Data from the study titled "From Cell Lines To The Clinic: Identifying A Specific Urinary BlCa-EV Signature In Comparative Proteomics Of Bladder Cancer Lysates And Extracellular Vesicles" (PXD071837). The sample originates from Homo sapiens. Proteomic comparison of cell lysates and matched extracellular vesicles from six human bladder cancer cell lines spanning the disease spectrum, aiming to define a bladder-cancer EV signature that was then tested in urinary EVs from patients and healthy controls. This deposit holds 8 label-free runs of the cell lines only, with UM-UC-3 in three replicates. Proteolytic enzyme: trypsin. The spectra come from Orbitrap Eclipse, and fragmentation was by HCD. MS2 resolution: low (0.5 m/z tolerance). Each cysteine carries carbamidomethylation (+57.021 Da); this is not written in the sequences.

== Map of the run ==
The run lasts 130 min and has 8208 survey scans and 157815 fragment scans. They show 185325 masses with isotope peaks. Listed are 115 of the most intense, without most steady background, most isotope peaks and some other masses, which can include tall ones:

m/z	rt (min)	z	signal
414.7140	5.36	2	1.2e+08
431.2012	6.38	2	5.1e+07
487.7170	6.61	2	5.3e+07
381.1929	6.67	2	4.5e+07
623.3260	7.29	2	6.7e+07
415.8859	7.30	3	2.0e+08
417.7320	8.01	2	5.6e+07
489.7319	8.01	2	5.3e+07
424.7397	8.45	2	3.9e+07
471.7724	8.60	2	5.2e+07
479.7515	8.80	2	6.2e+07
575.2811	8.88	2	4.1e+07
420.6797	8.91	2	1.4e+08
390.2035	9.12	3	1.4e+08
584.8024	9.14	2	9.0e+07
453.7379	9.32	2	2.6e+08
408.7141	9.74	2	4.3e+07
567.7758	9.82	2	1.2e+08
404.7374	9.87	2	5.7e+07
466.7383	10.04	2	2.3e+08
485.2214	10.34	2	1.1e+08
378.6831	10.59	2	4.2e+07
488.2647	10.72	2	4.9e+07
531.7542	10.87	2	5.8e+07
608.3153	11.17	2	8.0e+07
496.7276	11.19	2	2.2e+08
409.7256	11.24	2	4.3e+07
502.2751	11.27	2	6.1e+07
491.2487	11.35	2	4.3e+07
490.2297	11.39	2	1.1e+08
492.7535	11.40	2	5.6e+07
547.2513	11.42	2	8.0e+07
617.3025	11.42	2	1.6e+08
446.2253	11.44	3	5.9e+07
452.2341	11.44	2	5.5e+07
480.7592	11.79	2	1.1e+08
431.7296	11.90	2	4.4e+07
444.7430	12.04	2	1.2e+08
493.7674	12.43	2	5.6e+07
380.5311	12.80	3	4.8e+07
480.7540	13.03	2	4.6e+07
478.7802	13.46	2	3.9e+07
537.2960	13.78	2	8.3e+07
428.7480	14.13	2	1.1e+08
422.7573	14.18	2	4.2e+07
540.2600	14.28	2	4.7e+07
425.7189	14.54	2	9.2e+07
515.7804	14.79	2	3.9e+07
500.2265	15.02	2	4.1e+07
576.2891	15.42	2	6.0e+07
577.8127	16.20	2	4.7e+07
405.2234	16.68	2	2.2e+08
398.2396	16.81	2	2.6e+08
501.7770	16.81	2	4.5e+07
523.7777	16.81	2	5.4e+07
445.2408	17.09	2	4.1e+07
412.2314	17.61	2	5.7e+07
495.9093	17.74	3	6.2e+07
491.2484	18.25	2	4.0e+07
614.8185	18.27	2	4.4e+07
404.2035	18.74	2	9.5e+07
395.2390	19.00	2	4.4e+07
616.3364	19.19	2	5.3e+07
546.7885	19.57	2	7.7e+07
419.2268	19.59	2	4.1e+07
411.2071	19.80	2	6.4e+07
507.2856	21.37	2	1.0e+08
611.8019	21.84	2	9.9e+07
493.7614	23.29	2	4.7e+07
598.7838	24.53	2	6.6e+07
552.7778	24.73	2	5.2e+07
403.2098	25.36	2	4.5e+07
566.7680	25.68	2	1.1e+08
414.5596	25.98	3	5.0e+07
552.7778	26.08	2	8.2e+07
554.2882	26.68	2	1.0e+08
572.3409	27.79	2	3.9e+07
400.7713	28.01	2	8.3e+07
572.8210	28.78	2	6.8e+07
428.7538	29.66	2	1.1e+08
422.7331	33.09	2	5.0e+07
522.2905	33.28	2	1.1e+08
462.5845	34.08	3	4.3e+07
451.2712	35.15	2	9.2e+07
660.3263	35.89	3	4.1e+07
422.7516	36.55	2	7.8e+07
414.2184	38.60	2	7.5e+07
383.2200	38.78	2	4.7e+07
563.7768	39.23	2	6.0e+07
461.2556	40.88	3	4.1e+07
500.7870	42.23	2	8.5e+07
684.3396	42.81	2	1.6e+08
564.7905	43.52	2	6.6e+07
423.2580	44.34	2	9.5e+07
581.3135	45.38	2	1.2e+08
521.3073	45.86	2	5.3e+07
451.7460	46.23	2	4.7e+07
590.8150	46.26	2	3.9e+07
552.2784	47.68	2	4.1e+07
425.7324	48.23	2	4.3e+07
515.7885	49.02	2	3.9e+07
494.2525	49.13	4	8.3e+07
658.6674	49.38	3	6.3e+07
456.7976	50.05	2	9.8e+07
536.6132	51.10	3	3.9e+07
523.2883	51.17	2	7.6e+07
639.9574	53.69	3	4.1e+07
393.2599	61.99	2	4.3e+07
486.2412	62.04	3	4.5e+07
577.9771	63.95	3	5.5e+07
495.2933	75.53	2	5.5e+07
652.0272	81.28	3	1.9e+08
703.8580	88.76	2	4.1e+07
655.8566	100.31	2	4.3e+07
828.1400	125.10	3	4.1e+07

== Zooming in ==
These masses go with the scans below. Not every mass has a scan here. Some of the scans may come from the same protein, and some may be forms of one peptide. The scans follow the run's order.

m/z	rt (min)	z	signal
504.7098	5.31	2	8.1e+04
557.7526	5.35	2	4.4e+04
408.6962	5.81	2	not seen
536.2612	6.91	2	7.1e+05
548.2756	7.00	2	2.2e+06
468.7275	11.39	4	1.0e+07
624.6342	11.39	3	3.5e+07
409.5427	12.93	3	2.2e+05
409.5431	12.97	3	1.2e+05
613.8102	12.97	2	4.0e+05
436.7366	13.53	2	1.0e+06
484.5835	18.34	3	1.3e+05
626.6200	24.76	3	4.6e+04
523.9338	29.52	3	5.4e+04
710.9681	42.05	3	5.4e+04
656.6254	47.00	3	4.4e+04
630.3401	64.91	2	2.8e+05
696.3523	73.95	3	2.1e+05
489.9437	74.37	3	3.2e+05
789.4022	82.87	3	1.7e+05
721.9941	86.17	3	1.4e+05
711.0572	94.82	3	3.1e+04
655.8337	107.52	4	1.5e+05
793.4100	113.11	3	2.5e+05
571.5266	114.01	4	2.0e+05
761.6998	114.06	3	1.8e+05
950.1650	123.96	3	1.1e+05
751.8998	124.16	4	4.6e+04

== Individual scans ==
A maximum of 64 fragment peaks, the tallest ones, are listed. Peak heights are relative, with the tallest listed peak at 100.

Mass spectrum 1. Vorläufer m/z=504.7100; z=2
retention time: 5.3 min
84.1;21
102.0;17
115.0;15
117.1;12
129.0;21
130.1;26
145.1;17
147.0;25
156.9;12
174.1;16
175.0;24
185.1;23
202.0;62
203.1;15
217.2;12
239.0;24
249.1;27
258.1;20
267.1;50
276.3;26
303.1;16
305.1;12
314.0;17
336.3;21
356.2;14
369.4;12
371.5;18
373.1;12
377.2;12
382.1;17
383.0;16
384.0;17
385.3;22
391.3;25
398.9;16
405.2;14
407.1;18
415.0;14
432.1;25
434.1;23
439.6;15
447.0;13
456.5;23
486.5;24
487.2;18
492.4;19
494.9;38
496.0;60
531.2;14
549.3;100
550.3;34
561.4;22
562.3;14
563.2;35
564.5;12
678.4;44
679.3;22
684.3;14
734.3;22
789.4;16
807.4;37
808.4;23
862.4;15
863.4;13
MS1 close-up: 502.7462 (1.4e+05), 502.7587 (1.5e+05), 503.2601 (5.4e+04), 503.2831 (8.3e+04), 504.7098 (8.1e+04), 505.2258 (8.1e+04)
Fragment ions:
y1 +K	147.0
y2 +E	276.3
y3 +E	405.2
y4 +S	492.4
y5 +G	549.3
y6 +E	678.4
y7 +E	807.4
b2 +SN	202.0
b8	862.4
y1-H2O	129.0
y1-NH3	130.1
y2-H2O	258.1
y7-H2O	789.4
b2-NH3	185.1
b3-NH3	314.0
a2	174.1
a3	303.1
prec-H2O++	496.0
y5 isotope	550.3
y6 isotope	679.3
y7 isotope	808.4
Interpretation: SNEEGSEEK (99%)

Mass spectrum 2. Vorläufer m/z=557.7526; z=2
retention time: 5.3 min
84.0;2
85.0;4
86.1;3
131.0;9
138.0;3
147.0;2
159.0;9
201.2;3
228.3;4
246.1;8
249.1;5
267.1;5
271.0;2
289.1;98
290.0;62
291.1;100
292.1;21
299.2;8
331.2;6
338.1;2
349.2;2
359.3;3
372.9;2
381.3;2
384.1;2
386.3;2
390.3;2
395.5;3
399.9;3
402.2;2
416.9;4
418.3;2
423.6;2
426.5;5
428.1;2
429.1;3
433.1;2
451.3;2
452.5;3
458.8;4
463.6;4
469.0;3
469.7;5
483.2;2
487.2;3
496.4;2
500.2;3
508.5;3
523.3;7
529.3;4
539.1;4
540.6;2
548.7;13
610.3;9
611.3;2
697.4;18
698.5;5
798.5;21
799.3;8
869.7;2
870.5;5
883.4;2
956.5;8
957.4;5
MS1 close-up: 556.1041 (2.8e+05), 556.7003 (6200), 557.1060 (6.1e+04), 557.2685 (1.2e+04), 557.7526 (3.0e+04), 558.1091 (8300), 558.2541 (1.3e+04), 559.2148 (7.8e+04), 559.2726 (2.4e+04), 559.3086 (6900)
Fragment ions:
y3 +SSR	349.2
y5 +SS	523.3
y6 +S	610.3
y7 +S	697.4
y8 +T	798.5
y10 +SA	956.5
b2 +SA	159.0
b3 +S	246.1
y3-H2O	331.2
b4-H2O	299.2
b6-H2O	487.2
a2	131.0
a4	289.1
a5	390.3
prec-H2O++	548.7
y6 isotope	611.3
y7 isotope	698.5
y8 isotope	799.3
y10 isotope	957.4
Interpretation: SASATSSSSSSR (99%)

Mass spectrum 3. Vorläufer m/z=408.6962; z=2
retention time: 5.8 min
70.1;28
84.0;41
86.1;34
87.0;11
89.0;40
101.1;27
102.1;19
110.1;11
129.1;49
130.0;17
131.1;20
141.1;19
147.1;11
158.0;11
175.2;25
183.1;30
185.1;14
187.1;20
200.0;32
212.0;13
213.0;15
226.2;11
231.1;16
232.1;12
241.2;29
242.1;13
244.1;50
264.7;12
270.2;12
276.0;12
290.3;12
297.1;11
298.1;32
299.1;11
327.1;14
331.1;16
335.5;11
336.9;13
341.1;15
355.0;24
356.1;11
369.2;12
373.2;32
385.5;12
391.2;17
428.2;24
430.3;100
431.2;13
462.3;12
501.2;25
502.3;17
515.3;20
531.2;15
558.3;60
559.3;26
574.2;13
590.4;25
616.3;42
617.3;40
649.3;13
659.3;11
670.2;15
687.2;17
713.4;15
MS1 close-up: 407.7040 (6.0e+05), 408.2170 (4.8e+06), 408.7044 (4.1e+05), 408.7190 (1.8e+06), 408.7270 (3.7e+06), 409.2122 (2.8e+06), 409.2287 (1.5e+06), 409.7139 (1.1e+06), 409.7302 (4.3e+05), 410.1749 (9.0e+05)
Fragment ions:
y1 +R	175.2
y2 +T	276.0
y3 +P	373.2
y4 +G	430.3
y5 +A	501.2
y6 +G	558.3
y7 +E	687.2
b2-H2O	241.2
b3-H2O	298.1
b4-H2O	369.2
a2	231.1
imm(P)	70.1
y4 isotope	431.2
y6 isotope	559.3
Interpretation: EEGAGPTR (99%)

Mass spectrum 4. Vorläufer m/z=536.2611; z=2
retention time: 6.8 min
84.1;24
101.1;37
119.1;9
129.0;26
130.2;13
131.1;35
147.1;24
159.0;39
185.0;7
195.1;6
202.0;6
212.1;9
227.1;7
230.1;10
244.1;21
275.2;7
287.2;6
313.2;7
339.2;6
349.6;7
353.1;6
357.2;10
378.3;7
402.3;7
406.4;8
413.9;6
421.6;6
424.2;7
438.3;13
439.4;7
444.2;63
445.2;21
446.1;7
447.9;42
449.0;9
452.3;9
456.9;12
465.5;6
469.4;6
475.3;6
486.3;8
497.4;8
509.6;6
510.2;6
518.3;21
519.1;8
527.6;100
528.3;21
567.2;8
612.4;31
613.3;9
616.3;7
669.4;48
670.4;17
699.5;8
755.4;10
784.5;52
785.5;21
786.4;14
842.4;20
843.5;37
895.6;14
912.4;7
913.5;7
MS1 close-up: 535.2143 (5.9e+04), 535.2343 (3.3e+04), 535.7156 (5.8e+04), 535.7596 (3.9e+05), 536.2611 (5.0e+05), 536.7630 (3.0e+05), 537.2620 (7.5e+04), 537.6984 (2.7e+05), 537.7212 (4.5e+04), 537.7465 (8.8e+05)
Fragment ions:
y1 +K	147.1
y2 +K	275.2
y3 +Y	438.3
y4 +E	567.2
y6 +GM	755.4
y6++	378.3
y7 +S	842.4
b2 +QT	230.1
b2-H2O	212.1
b4-NH3	357.2
b6-H2O	616.3
a1	101.1
a2	202.0
prec-H2O++	527.6
Interpretation: QTSGMEYKK (98%)

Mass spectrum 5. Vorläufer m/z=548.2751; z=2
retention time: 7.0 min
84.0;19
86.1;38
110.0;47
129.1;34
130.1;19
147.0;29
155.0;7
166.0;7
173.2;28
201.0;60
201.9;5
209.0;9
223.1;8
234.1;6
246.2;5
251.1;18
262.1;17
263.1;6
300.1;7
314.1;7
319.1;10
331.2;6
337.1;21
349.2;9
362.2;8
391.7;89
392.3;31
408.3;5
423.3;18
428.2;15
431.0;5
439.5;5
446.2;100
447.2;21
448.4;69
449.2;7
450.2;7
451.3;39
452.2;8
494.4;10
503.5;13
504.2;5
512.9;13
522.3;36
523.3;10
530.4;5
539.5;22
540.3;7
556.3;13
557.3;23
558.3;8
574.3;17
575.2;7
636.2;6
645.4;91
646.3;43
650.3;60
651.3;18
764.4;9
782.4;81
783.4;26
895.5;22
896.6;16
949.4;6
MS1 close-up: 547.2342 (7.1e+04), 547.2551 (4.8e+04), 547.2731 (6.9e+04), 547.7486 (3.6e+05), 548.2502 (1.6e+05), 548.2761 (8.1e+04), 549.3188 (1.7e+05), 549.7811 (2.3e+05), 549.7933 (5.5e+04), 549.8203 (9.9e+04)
Fragment ions:
y1 +K	147.0
y2 +D	262.1
y3 +S	349.2
y4 +P	446.2
y5 +Q	574.3
y6 +A	645.4
y7 +H	782.4
y7++	391.7
y8 +I	895.5
y8++	448.4
y9++ +E	512.9
b2 +AE	201.0
b4 +IH	451.3
b5 +A	522.3
b6 +Q	650.3
b9 +PSD	949.4
y1-H2O	129.1
y3-H2O	331.2
y4-H2O	428.2
y5-H2O	556.3
y5-NH3	557.3
y7-H2O	764.4
a2	173.2
a4	423.3
prec-H2O++	539.5
imm(L/I)	86.1
imm(H)	110.0
y4 isotope	447.2
b4 isotope	452.2
b5 isotope	523.3
y5-NH3 isotope	558.3
y5 isotope	575.2
y6 isotope	646.3
b6 isotope	651.3
y7 isotope	783.4
Interpretation: AEIHAQPSDK (99%)

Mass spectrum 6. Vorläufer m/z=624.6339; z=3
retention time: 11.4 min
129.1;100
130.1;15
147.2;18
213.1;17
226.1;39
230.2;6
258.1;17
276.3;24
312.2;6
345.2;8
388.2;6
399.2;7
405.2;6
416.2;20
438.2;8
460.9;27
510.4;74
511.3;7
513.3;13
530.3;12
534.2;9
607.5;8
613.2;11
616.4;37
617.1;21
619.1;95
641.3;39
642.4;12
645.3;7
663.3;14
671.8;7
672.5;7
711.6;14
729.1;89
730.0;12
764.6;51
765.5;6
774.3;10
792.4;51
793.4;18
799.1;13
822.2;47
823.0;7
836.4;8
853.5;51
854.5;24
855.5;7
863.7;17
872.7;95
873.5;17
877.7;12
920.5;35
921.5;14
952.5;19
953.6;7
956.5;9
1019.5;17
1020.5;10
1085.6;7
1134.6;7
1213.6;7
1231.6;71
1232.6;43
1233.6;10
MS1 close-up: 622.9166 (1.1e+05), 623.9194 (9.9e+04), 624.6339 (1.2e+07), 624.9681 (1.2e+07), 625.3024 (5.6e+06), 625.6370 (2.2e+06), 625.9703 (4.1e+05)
Fragment ions:
y1 +K	147.2
y2 +E	276.3
y3 +E	405.2
y4 +E	534.2
y5 +E	663.3
y6 +E	792.4
y7 +K	920.5
y7++	460.9
y8 +V	1019.5
y8++	510.4
y9 +D	1134.6
y10 +P	1231.6
y10++	616.4
y12++ +PQ	729.1
y13++ +A	764.6
y14++ +D	822.2
y15++ +T	872.7
b2 +KT	230.2
b3 +D	345.2
b4 +A	416.2
b5 +P	513.3
b6 +Q	641.3
b8 +PD	853.5
b9 +V	952.5
b14++	799.1
y1-H2O	129.1
y2-H2O	258.1
y5-H2O	645.3
y6-H2O	774.3
y10-H2O	1213.6
y10-H2O++	607.5
b2-NH3	213.1
b4-NH3	399.2
b8-NH3	836.4
b15++ or y15-H2O++	863.7
b6 isotope	642.4
y6 isotope	793.4
b8 isotope	854.5
y7 isotope	921.5
b9 isotope	953.6
y8 isotope	1020.5
y10 isotope	1232.6
Interpretation: KTDAPQPDVKEEEEEK (99%)

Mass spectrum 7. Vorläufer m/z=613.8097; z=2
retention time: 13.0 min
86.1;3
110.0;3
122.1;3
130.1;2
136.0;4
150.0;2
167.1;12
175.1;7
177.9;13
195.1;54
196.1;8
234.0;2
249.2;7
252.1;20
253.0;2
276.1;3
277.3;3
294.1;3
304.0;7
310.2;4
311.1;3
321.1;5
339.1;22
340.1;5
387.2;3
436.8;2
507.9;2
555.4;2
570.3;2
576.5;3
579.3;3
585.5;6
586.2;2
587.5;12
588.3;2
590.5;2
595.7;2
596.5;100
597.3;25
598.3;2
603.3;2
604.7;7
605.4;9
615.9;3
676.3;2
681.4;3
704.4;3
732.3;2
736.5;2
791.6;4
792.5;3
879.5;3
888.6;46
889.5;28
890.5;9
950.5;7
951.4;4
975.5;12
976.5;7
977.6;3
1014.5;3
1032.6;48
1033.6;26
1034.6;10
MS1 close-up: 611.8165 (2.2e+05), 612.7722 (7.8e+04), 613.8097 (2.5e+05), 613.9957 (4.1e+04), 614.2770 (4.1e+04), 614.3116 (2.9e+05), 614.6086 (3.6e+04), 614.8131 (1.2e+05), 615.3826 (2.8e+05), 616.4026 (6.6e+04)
Fragment ions:
y1 +R	175.1
y3 +VL	387.2
y5 +SE	603.3
y6 +T	704.4
y8 +PS	888.6
y9 +S	975.5
y10 +G	1032.6
b2 +GH	195.1
b3 +G	252.1
b4 +S	339.1
y10-H2O	1014.5
b3-H2O	234.0
b4-H2O	321.1
a2	167.1
imm(L/I)	86.1
imm(H)	110.0
y8 isotope	889.5
y9 isotope	976.5
y10 isotope	1033.6
Interpretation: GHGSPSTSEVLR (99%)

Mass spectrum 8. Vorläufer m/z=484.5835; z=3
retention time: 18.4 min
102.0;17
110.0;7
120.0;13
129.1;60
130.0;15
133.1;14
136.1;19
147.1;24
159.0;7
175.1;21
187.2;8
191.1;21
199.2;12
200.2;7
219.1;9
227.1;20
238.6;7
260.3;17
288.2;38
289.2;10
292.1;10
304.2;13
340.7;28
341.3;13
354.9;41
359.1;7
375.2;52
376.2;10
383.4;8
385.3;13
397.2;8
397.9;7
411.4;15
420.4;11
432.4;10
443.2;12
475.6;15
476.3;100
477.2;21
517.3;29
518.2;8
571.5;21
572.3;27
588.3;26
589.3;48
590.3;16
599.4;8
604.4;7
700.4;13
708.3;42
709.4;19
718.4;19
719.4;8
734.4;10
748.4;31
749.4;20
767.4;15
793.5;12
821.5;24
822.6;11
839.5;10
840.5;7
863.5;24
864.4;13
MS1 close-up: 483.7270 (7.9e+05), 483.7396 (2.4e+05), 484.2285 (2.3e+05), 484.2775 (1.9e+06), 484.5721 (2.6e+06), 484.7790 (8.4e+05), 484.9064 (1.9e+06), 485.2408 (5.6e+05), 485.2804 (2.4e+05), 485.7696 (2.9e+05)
Fragment ions:
y1 +K	147.1
y5	588.3
b2 +MS	219.1
b2++	110.0
b3 +R	375.2
b4 +T	476.3
b10++	589.3
y1-H2O	129.1
a2	191.1
b3 isotope	376.2
b4 isotope	477.2
Interpretation: MSRTEQMISIQK (99%)

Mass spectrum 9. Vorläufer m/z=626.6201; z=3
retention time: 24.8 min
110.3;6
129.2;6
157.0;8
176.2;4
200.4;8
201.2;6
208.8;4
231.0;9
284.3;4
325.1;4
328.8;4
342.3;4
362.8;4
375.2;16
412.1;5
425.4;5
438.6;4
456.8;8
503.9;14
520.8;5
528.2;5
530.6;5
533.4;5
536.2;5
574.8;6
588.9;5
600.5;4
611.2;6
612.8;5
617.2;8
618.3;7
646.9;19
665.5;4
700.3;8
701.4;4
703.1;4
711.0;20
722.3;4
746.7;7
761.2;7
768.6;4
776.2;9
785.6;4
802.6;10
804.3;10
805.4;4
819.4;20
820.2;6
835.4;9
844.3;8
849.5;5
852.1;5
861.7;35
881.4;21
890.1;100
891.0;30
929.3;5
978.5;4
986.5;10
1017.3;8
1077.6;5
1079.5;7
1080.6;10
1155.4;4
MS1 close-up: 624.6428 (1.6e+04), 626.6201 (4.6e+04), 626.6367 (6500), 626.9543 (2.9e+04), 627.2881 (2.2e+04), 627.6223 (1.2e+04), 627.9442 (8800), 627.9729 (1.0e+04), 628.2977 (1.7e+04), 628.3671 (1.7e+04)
Fragment ions:
y3 +AER	375.2
y6 +MTD	722.3
y7 +P	819.4
y9 +PY	1079.5
y11++ +GR	646.9
y12++ +Q	711.0
y14++ +GE	804.3
y15++ +N[+0.9840]	861.7
y16++ +G	890.1
b2 +VG	157.0
a2	129.2
y7 isotope	820.2
Interpretation: VGN[+0.9840]GEQGRPYPMTDAER (85%) / VGNGEQ[+0.9840]GRPYPMTDAER (10%)
Same sequence; the site is what is uncertain.

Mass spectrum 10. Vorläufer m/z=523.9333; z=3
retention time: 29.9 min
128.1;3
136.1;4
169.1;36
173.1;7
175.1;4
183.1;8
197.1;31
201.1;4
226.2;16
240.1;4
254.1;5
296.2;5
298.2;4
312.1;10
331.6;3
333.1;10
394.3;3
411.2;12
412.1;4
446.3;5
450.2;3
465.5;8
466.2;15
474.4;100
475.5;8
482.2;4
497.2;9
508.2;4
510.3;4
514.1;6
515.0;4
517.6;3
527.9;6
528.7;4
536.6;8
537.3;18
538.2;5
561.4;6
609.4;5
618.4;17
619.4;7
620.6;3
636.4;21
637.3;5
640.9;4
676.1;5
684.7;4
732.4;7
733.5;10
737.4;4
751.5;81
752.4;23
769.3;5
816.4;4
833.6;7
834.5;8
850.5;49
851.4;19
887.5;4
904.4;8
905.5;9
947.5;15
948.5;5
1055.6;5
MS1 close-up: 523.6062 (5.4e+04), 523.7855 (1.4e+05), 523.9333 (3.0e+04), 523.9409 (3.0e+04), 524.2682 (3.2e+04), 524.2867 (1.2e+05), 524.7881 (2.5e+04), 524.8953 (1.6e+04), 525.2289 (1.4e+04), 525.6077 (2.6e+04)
Fragment ions:
y3 +ASR	333.1
y4 +L	446.3
y5 +D	561.4
y6 +G	618.4
y7 +N[+0.9840]	733.5
y8 +T	834.5
y9 +A	905.5
y11++ +PA	537.3
b5	497.2
y9-H2O	887.5
y11-H2O	1055.6
Interpretation: VTAPQPAATN[+0.9840]GDLASR (50%)

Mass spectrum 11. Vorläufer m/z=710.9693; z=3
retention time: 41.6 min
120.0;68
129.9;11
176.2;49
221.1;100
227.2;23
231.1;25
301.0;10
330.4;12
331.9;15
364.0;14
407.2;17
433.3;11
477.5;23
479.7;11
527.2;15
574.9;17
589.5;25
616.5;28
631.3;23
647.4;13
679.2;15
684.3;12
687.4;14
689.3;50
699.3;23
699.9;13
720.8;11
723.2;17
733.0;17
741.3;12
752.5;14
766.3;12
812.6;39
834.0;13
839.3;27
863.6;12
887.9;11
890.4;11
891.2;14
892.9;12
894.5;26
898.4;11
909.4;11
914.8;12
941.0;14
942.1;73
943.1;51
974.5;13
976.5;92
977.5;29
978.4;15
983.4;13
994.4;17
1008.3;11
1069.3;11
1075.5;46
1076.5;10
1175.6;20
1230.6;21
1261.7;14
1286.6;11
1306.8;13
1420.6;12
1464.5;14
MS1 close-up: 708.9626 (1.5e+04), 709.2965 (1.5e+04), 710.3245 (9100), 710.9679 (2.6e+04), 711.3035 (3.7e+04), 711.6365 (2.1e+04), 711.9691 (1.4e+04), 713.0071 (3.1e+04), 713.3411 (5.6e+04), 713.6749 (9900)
Fragment ions:
y7	839.3
y8 +H	976.5
y9 +V	1075.5
y11 +SV	1261.7
y11++	631.3
y12++ +D	689.3
y14++ +CS	812.6
y17++ +TGT	942.1
b4	407.2
b2-H2O	231.1
a2	221.1
imm(F)	120.0
y8 isotope	977.5
y9 isotope	1076.5
Interpretation: FTTGTCSDSVVHSCDLCGK (99%)

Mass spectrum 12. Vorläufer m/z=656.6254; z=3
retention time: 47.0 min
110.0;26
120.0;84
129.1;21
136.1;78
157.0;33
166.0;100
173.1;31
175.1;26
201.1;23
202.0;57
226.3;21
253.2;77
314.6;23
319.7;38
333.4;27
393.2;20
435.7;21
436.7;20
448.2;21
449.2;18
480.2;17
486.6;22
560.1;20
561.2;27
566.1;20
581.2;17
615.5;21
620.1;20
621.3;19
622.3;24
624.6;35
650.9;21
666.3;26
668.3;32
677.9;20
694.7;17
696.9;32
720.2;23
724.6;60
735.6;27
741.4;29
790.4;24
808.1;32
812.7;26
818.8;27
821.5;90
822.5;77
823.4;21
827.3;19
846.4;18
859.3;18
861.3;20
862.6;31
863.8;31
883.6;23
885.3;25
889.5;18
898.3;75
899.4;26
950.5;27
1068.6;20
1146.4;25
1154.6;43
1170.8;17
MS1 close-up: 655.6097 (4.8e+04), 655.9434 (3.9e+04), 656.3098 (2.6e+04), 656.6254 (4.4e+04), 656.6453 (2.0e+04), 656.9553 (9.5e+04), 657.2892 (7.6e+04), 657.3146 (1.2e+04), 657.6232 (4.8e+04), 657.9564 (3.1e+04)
Fragment ions: nothing assigned
Interpretation: none found

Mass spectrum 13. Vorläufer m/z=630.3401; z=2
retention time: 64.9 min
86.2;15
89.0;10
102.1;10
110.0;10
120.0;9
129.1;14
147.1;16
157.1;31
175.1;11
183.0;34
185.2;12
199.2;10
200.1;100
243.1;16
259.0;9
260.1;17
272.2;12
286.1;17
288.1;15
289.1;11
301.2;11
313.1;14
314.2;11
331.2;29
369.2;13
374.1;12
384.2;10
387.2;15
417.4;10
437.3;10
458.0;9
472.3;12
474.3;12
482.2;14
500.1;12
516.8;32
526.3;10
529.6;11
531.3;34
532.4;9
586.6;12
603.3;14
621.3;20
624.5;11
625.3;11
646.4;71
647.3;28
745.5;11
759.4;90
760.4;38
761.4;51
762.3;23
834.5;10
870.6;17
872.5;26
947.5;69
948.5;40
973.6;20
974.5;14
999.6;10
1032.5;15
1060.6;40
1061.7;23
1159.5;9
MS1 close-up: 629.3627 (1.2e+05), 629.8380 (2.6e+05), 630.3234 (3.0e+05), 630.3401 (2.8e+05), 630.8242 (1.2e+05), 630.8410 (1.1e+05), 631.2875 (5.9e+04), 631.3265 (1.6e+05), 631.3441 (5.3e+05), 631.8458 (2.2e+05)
Fragment ions:
y1 +R	175.1
y5	646.4
y6 +V	745.5
b2 +ER	286.1
b3 +T	387.2
b7	872.5
y1-H2O	157.1
y2-NH3	272.2
b3-H2O	369.2
a1	102.1
prec-H2O++	621.3
y5 isotope	647.3
Interpretation: ERTKVEEVNR (98%)

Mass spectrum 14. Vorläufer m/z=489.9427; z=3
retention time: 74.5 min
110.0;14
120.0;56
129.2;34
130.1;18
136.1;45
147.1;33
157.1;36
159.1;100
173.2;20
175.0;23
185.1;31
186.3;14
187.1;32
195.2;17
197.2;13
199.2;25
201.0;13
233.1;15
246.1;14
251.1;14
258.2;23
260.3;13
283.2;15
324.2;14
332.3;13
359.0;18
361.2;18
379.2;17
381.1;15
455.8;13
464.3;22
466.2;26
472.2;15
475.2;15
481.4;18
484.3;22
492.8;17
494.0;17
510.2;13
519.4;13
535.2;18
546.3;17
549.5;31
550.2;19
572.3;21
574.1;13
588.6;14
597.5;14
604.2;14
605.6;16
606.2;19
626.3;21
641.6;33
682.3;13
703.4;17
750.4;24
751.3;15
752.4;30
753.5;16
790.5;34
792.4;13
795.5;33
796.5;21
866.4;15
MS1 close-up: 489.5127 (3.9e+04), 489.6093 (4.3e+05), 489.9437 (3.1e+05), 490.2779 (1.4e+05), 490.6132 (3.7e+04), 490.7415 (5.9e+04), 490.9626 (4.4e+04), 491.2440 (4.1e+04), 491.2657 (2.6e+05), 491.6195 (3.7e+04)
Fragment ions:
y1 +R	175.0
y2 +A	246.1
y3++ +V	173.2
y6 +GGL	572.3
y7 +M	703.4
y8 +S	790.5
y9++ +H	464.3
y10++ +G	492.8
y11++ +I	549.5
y13++ +AI	641.6
b2 +SV	187.1
b5 +AII	484.3
y1-H2O	157.1
a2	159.1
b3 or y5++	258.2
imm(H)	110.0
Interpretation: SVAIIGHSMGGLVAR (99%)

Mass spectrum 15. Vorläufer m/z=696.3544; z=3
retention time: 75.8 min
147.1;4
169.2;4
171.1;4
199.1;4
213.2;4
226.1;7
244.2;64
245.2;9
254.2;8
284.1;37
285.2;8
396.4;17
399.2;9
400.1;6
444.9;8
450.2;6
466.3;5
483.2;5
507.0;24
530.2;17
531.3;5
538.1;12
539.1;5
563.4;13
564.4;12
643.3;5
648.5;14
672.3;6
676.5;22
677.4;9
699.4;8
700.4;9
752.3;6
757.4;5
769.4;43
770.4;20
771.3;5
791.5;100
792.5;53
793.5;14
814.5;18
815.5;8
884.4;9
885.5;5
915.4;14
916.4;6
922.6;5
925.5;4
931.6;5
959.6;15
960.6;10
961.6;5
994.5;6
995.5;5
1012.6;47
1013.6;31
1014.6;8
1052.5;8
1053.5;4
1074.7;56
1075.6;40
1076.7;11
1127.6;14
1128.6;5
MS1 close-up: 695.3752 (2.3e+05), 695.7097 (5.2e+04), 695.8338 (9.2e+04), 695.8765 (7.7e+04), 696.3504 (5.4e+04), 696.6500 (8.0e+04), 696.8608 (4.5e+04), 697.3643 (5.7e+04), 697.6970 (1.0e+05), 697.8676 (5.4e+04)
Fragment ions: nothing assigned
Interpretation: unidentified

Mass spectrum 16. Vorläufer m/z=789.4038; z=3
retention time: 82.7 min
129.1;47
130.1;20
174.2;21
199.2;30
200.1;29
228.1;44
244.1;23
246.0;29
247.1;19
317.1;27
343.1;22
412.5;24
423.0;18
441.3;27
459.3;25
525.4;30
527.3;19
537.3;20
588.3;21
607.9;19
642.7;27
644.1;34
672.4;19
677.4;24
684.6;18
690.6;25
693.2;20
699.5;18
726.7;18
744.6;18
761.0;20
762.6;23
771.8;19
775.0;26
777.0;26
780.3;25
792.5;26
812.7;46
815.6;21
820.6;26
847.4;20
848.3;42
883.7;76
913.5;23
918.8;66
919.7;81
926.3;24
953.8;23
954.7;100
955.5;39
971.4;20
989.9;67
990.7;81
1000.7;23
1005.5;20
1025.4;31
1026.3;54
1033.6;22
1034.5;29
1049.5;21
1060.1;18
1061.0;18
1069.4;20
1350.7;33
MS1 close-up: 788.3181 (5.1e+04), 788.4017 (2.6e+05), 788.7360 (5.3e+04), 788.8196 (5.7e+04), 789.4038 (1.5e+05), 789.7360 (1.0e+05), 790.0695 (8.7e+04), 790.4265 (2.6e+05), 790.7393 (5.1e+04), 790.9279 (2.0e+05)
Fragment ions:
y3 +LYK	423.0
y5 +GG	537.3
y7 +QN[+0.9840]	780.3
y12++	684.6
y14++ +GQ	777.0
y15++ +A	812.7
y16++ +A	848.3
y17++ +A	883.7
y18++ +A	918.8
y19++ +A	954.7
y20++ +A	989.9
y21++ +A	1025.4
y22++ +A	1061.0
b3 +SSA	246.0
b4 +A	317.1
b6 +AA	459.3
b9 +AAA	672.4
y1-H2O	129.1
b3-H2O	228.1
b6-H2O or y8++	441.3
Interpretation: SSAAAAAAAAAGQIHHVTQN[+0.9840]GGLYK (90%)

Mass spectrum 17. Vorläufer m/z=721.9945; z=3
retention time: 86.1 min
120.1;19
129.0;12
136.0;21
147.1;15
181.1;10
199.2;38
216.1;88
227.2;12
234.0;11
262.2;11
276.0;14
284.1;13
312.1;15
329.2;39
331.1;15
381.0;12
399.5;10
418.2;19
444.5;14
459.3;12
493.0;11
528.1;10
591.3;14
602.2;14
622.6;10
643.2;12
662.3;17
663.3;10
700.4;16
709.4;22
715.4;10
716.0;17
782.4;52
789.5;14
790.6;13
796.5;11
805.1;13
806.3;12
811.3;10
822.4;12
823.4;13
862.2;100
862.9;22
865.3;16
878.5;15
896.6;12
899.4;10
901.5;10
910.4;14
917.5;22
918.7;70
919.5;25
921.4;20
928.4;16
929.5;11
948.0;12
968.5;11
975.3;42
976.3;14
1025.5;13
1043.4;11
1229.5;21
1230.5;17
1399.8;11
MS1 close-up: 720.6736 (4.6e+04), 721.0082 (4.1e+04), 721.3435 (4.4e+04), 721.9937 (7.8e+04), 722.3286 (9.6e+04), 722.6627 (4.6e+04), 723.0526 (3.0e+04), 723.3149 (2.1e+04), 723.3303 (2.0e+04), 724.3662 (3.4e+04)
Fragment ions:
y1 +K	147.1
y2 +S	234.0
y3 +P	331.1
y4 +S	418.2
y6 +ED	662.3
y8 +HE	928.4
y9 +D	1043.4
y10 +W	1229.5
y12++ +GL	700.4
y14++ +CY	862.2
y15++ +L	918.7
y16++ +L	975.3
b2 +SQ	216.1
b3 +L	329.2
b5 +LC	602.2
b7 +YG	822.4
y1-H2O	129.0
y8-H2O	910.4
b3-NH3	312.1
b15++ or b8-H2O	917.5
prec-H2O+++	716.0
imm(Y)	136.0
y8 isotope	929.5
y10 isotope	1230.5
Interpretation: SQLLCYGLWDHEEDSPSK (99%)

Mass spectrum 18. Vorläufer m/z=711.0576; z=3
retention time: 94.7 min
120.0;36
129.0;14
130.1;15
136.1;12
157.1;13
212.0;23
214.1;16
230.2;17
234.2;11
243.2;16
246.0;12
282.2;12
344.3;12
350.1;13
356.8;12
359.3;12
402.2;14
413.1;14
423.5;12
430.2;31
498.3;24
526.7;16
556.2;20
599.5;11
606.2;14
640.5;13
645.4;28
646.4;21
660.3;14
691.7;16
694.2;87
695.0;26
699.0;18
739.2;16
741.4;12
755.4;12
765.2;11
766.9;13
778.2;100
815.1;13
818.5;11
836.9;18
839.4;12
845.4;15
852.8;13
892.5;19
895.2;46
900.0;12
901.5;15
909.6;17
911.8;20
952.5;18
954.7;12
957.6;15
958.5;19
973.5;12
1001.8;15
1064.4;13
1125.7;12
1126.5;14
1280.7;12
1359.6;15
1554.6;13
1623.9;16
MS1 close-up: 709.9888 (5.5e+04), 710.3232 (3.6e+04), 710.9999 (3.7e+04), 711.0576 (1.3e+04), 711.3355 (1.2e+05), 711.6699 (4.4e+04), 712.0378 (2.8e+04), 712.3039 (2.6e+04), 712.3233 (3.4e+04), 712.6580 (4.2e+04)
Fragment ions:
y2 +SK	234.2
y7	739.2
y12++	645.4
y13++ +P	694.2
y15++ +PA	778.2
y17++ +SF	895.2
b3 +ASA	230.2
b13++	640.5
b18++	900.0
y1-H2O	129.0
y1-NH3	130.1
b3-H2O	212.0
a5	402.2
y4 or b5	430.2
imm(F)	120.0
Interpretation: ASALSFPAPPSRPLPPDPVSK (99%)

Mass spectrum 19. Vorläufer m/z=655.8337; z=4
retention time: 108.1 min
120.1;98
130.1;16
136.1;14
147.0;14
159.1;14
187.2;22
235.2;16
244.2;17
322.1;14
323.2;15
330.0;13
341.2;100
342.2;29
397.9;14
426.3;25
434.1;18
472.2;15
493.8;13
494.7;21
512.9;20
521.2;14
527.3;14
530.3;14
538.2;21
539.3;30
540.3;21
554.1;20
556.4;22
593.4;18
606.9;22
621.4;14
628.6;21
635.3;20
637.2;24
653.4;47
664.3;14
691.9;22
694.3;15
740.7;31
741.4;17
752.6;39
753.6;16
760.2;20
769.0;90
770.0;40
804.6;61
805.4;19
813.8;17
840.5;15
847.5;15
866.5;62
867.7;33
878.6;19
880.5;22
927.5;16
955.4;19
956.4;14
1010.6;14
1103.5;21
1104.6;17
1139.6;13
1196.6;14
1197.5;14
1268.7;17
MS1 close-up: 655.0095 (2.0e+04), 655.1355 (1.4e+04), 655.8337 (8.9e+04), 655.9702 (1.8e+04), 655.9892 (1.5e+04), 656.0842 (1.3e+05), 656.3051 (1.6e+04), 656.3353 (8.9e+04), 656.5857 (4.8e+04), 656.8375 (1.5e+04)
Fragment ions:
y1 +K	147.0
y2 +P	244.2
y3 +P	341.2
y4 +W	527.3
y8	1103.5
y11++ +AAH	691.9
y12++ +P	740.7
y13++ +G	769.0
y14++ +A	804.6
b4	426.3
b5 +L	539.3
b6 +N	653.4
b7 +V	752.6
b8 +N	866.5
y1-NH3	130.1
y3-H2O	323.2
b5-H2O	521.2
b6-H2O	635.3
imm(F)	120.1
imm(Y)	136.1
imm(W)	159.1
b7 isotope	753.6
b8 isotope	867.7
y8 isotope	1104.6
Interpretation: IPSQLNVNFAGPAAHFEHYWPPK (98%)

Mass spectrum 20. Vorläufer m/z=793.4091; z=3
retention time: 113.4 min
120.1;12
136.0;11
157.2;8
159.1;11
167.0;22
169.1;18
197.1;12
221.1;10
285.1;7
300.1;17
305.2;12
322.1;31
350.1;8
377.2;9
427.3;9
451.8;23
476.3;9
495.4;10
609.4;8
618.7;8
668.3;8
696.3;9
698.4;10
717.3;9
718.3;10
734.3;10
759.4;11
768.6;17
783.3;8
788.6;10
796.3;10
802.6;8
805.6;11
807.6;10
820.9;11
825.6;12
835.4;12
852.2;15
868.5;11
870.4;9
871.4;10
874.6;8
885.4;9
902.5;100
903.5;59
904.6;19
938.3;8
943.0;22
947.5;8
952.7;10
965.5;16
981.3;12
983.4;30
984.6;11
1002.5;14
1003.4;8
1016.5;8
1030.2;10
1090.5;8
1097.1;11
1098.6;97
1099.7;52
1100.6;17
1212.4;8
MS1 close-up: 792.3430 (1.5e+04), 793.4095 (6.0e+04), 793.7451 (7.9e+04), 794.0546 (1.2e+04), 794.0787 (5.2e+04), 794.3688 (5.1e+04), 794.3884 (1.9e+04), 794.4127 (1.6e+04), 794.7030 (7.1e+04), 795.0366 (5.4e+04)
Fragment ions:
y4	476.3
y6 +LE	718.3
y7 +S	805.6
y8 +P	902.5
y8++	451.8
y10 +PV	1098.6
y13++ +PSL	698.4
b3 +TFQ	377.2
b5 +YQ	668.3
b6 +D	783.3
b7 +S	870.4
b8 +L	983.4
b18++	1016.5
y8-NH3	885.4
b8-H2O	965.5
b17-H2O++	943.0
a2	221.1
imm(F)	120.1
imm(Y)	136.0
y8 isotope	903.5
b8 isotope	984.6
y10 isotope	1099.7
Interpretation: TFQYQDSLPSLPVPSLEESLK (99%)

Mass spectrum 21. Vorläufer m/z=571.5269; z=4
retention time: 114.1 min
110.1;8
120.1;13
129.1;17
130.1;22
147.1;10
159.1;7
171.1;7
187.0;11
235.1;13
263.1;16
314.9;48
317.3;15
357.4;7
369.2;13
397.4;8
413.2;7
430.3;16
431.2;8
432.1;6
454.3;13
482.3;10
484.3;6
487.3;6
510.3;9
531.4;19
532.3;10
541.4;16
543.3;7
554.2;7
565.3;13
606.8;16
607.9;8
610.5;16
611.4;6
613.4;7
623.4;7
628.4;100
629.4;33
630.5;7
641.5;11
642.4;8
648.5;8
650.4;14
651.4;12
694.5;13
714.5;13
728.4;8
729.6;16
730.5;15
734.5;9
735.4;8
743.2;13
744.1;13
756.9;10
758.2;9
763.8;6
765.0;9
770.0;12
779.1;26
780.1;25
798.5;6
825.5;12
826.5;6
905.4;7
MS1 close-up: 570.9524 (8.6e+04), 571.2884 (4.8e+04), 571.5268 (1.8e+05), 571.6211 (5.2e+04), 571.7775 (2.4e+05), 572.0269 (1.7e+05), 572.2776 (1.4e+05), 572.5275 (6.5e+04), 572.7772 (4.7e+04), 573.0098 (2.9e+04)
Fragment ions:
y1 +K	147.1
y3 +HI	397.4
b9++	531.4
y1-H2O	129.1
y5-NH3	565.3
b3-NH3	369.2
imm(H)	110.1
imm(F)	120.1
Interpretation: EQQASMEEKFHNELNAHIK (90%)

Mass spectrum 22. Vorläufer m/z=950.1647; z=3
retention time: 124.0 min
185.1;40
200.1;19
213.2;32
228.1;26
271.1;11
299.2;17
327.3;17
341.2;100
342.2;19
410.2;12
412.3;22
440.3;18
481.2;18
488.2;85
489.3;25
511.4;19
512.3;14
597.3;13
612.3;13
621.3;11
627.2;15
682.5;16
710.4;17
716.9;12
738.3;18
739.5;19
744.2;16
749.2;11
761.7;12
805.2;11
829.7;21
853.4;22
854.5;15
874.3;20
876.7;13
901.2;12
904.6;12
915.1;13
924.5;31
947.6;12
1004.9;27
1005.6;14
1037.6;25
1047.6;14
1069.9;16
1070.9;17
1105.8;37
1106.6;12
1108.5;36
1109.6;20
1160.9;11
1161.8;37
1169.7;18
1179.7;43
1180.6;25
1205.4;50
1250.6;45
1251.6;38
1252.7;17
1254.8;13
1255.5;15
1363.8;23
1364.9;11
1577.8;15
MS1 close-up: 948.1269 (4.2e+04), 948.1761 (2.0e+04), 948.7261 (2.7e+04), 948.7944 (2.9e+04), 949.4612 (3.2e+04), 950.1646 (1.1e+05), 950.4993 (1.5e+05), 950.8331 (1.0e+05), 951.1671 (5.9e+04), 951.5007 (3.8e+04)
Fragment ions:
y4	488.2
y6 +HL	738.3
y7 +D	853.4
y8 +A	924.5
y9 +L	1037.6
y10 +A	1108.5
y11 +A	1179.7
y12 +A	1250.6
y13 +L	1363.8
y13++	682.5
y15 +DV	1577.8
y17++ +TE	904.6
y19++ +SL	1004.9
y20++ +M	1069.9
y21++ +A	1105.8
y22++ +Q	1169.7
y23++ +A	1205.4
y24++ +V	1254.8
b2 +IV	213.2
b3 +Q	341.2
b4 +V	440.3
b5 +A	511.4
b7 +QA	710.4
a2	185.1
a4	412.3
y4 isotope	489.3
y7 isotope	854.5
y10 isotope	1109.6
y11 isotope	1180.6
y12 isotope	1251.6
y13 isotope	1364.9
Interpretation: IVQVAQAMSLTEDVLAAALADHLPEDK (99%)

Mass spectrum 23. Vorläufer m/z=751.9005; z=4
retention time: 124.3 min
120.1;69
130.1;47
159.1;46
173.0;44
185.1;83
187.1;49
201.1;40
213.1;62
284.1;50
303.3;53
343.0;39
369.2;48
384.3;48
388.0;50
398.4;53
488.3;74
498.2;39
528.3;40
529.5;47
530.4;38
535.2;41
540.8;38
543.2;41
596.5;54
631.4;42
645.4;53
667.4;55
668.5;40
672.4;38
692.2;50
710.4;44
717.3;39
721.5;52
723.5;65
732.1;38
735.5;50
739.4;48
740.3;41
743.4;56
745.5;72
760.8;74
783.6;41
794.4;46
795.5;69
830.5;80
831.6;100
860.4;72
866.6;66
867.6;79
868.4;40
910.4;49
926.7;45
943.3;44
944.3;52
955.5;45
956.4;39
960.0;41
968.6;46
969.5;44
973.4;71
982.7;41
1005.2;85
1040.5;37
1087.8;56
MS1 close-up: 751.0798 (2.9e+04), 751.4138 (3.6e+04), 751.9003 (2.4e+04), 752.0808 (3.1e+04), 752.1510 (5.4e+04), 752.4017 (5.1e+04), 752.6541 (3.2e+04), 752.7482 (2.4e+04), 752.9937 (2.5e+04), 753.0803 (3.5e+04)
Relative to scan 22, the neutral mass is about 156.10 Da heavier. Shared peaks include scan 22's y4. Shifted by that mass: scan 22's b2 to 369.2 (b3 here), b4 to 596.5 (b5 here), b7 to 866.6 (b8 here).
Fragment ions:
y4	488.3
y14++	732.1
b3 +RIV	369.2
b3++	185.1
b5 +QV	596.5
b7 +AQ	795.5
b7++	398.4
b8 +A	866.6
Interpretation: RIVQVAQAMSLTEDVLAAALADHLPEDK (90%)

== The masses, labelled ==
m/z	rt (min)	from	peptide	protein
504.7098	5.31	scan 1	SNEEGSEEK	SFN
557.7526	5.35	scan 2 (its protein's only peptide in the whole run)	SASATSSSSSSR	CDK13 (rests on one peptide)
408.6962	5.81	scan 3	EEGAGPTR	PNPLA6
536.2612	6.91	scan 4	QTSGMEYKK	CANX
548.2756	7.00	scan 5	AEIHAQPSDK	ITGA6 (or a close relative)
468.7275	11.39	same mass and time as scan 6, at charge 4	KTDAPQPDVKEEEEEK	CANX
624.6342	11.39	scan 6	KTDAPQPDVKEEEEEK	CANX
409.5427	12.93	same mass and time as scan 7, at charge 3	GHGSPSTSEVLR	PIGG
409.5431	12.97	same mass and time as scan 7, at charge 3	GHGSPSTSEVLR	PIGG
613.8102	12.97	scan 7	GHGSPSTSEVLR	PIGG
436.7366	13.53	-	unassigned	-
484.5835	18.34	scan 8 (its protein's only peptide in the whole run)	MSRTEQMISIQK	NGEF (rests on one peptide)
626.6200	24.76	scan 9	VGN[+0.9840]GEQGRPYPMTDAER (site uncertain)	GALNT10
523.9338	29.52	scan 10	VTAPQPAATN[+0.9840]GDLASR (only a guess)	ATP2C1, if the peptide is right
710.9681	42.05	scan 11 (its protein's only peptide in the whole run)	FTTGTCSDSVVHSCDLCGK	OVOL2 (rests on one peptide)
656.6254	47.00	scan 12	unassigned	-
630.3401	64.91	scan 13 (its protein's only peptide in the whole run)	ERTKVEEVNR	FYCO1 (rests on one peptide)
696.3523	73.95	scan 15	unassigned	-
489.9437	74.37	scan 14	SVAIIGHSMGGLVAR	PGAP1
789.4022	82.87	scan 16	SSAAAAAAAAAGQIHHVTQN[+0.9840]GGLYK	SPTLC2
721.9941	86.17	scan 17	SQLLCYGLWDHEEDSPSK	PIEZO1
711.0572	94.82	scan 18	ASALSFPAPPSRPLPPDPVSK	ADAM15
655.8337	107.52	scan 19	IPSQLNVNFAGPAAHFEHYWPPK	CROT
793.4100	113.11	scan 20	TFQYQDSLPSLPVPSLEESLK	CROT
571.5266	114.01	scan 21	EQQASMEEKFHNELNAHIK	TPR
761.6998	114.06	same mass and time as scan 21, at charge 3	EQQASMEEKFHNELNAHIK	TPR
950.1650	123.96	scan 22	IVQVAQAMSLTEDVLAAALADHLPEDK	PIGS
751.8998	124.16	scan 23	RIVQVAQAMSLTEDVLAAALADHLPEDK	PIGS

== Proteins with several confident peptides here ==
- Scans 4 and 6: 2 peptides of Calnexin (CANX, P27824). These scans cover residues 508-531 of its 592 residues.
- Scans 19 and 20: 2 peptides of Peroxisomal carnitine O-octanoyltransferase (CROT, Q9UKG9). These scans cover residues 13-33 and 95-117 of its 612 residues.
- Scans 22 and 23: 2 peptides of GPI-anchor transamidase component PIGS (PIGS, Q96S52). These scans cover residues 185-212 of its 555 residues.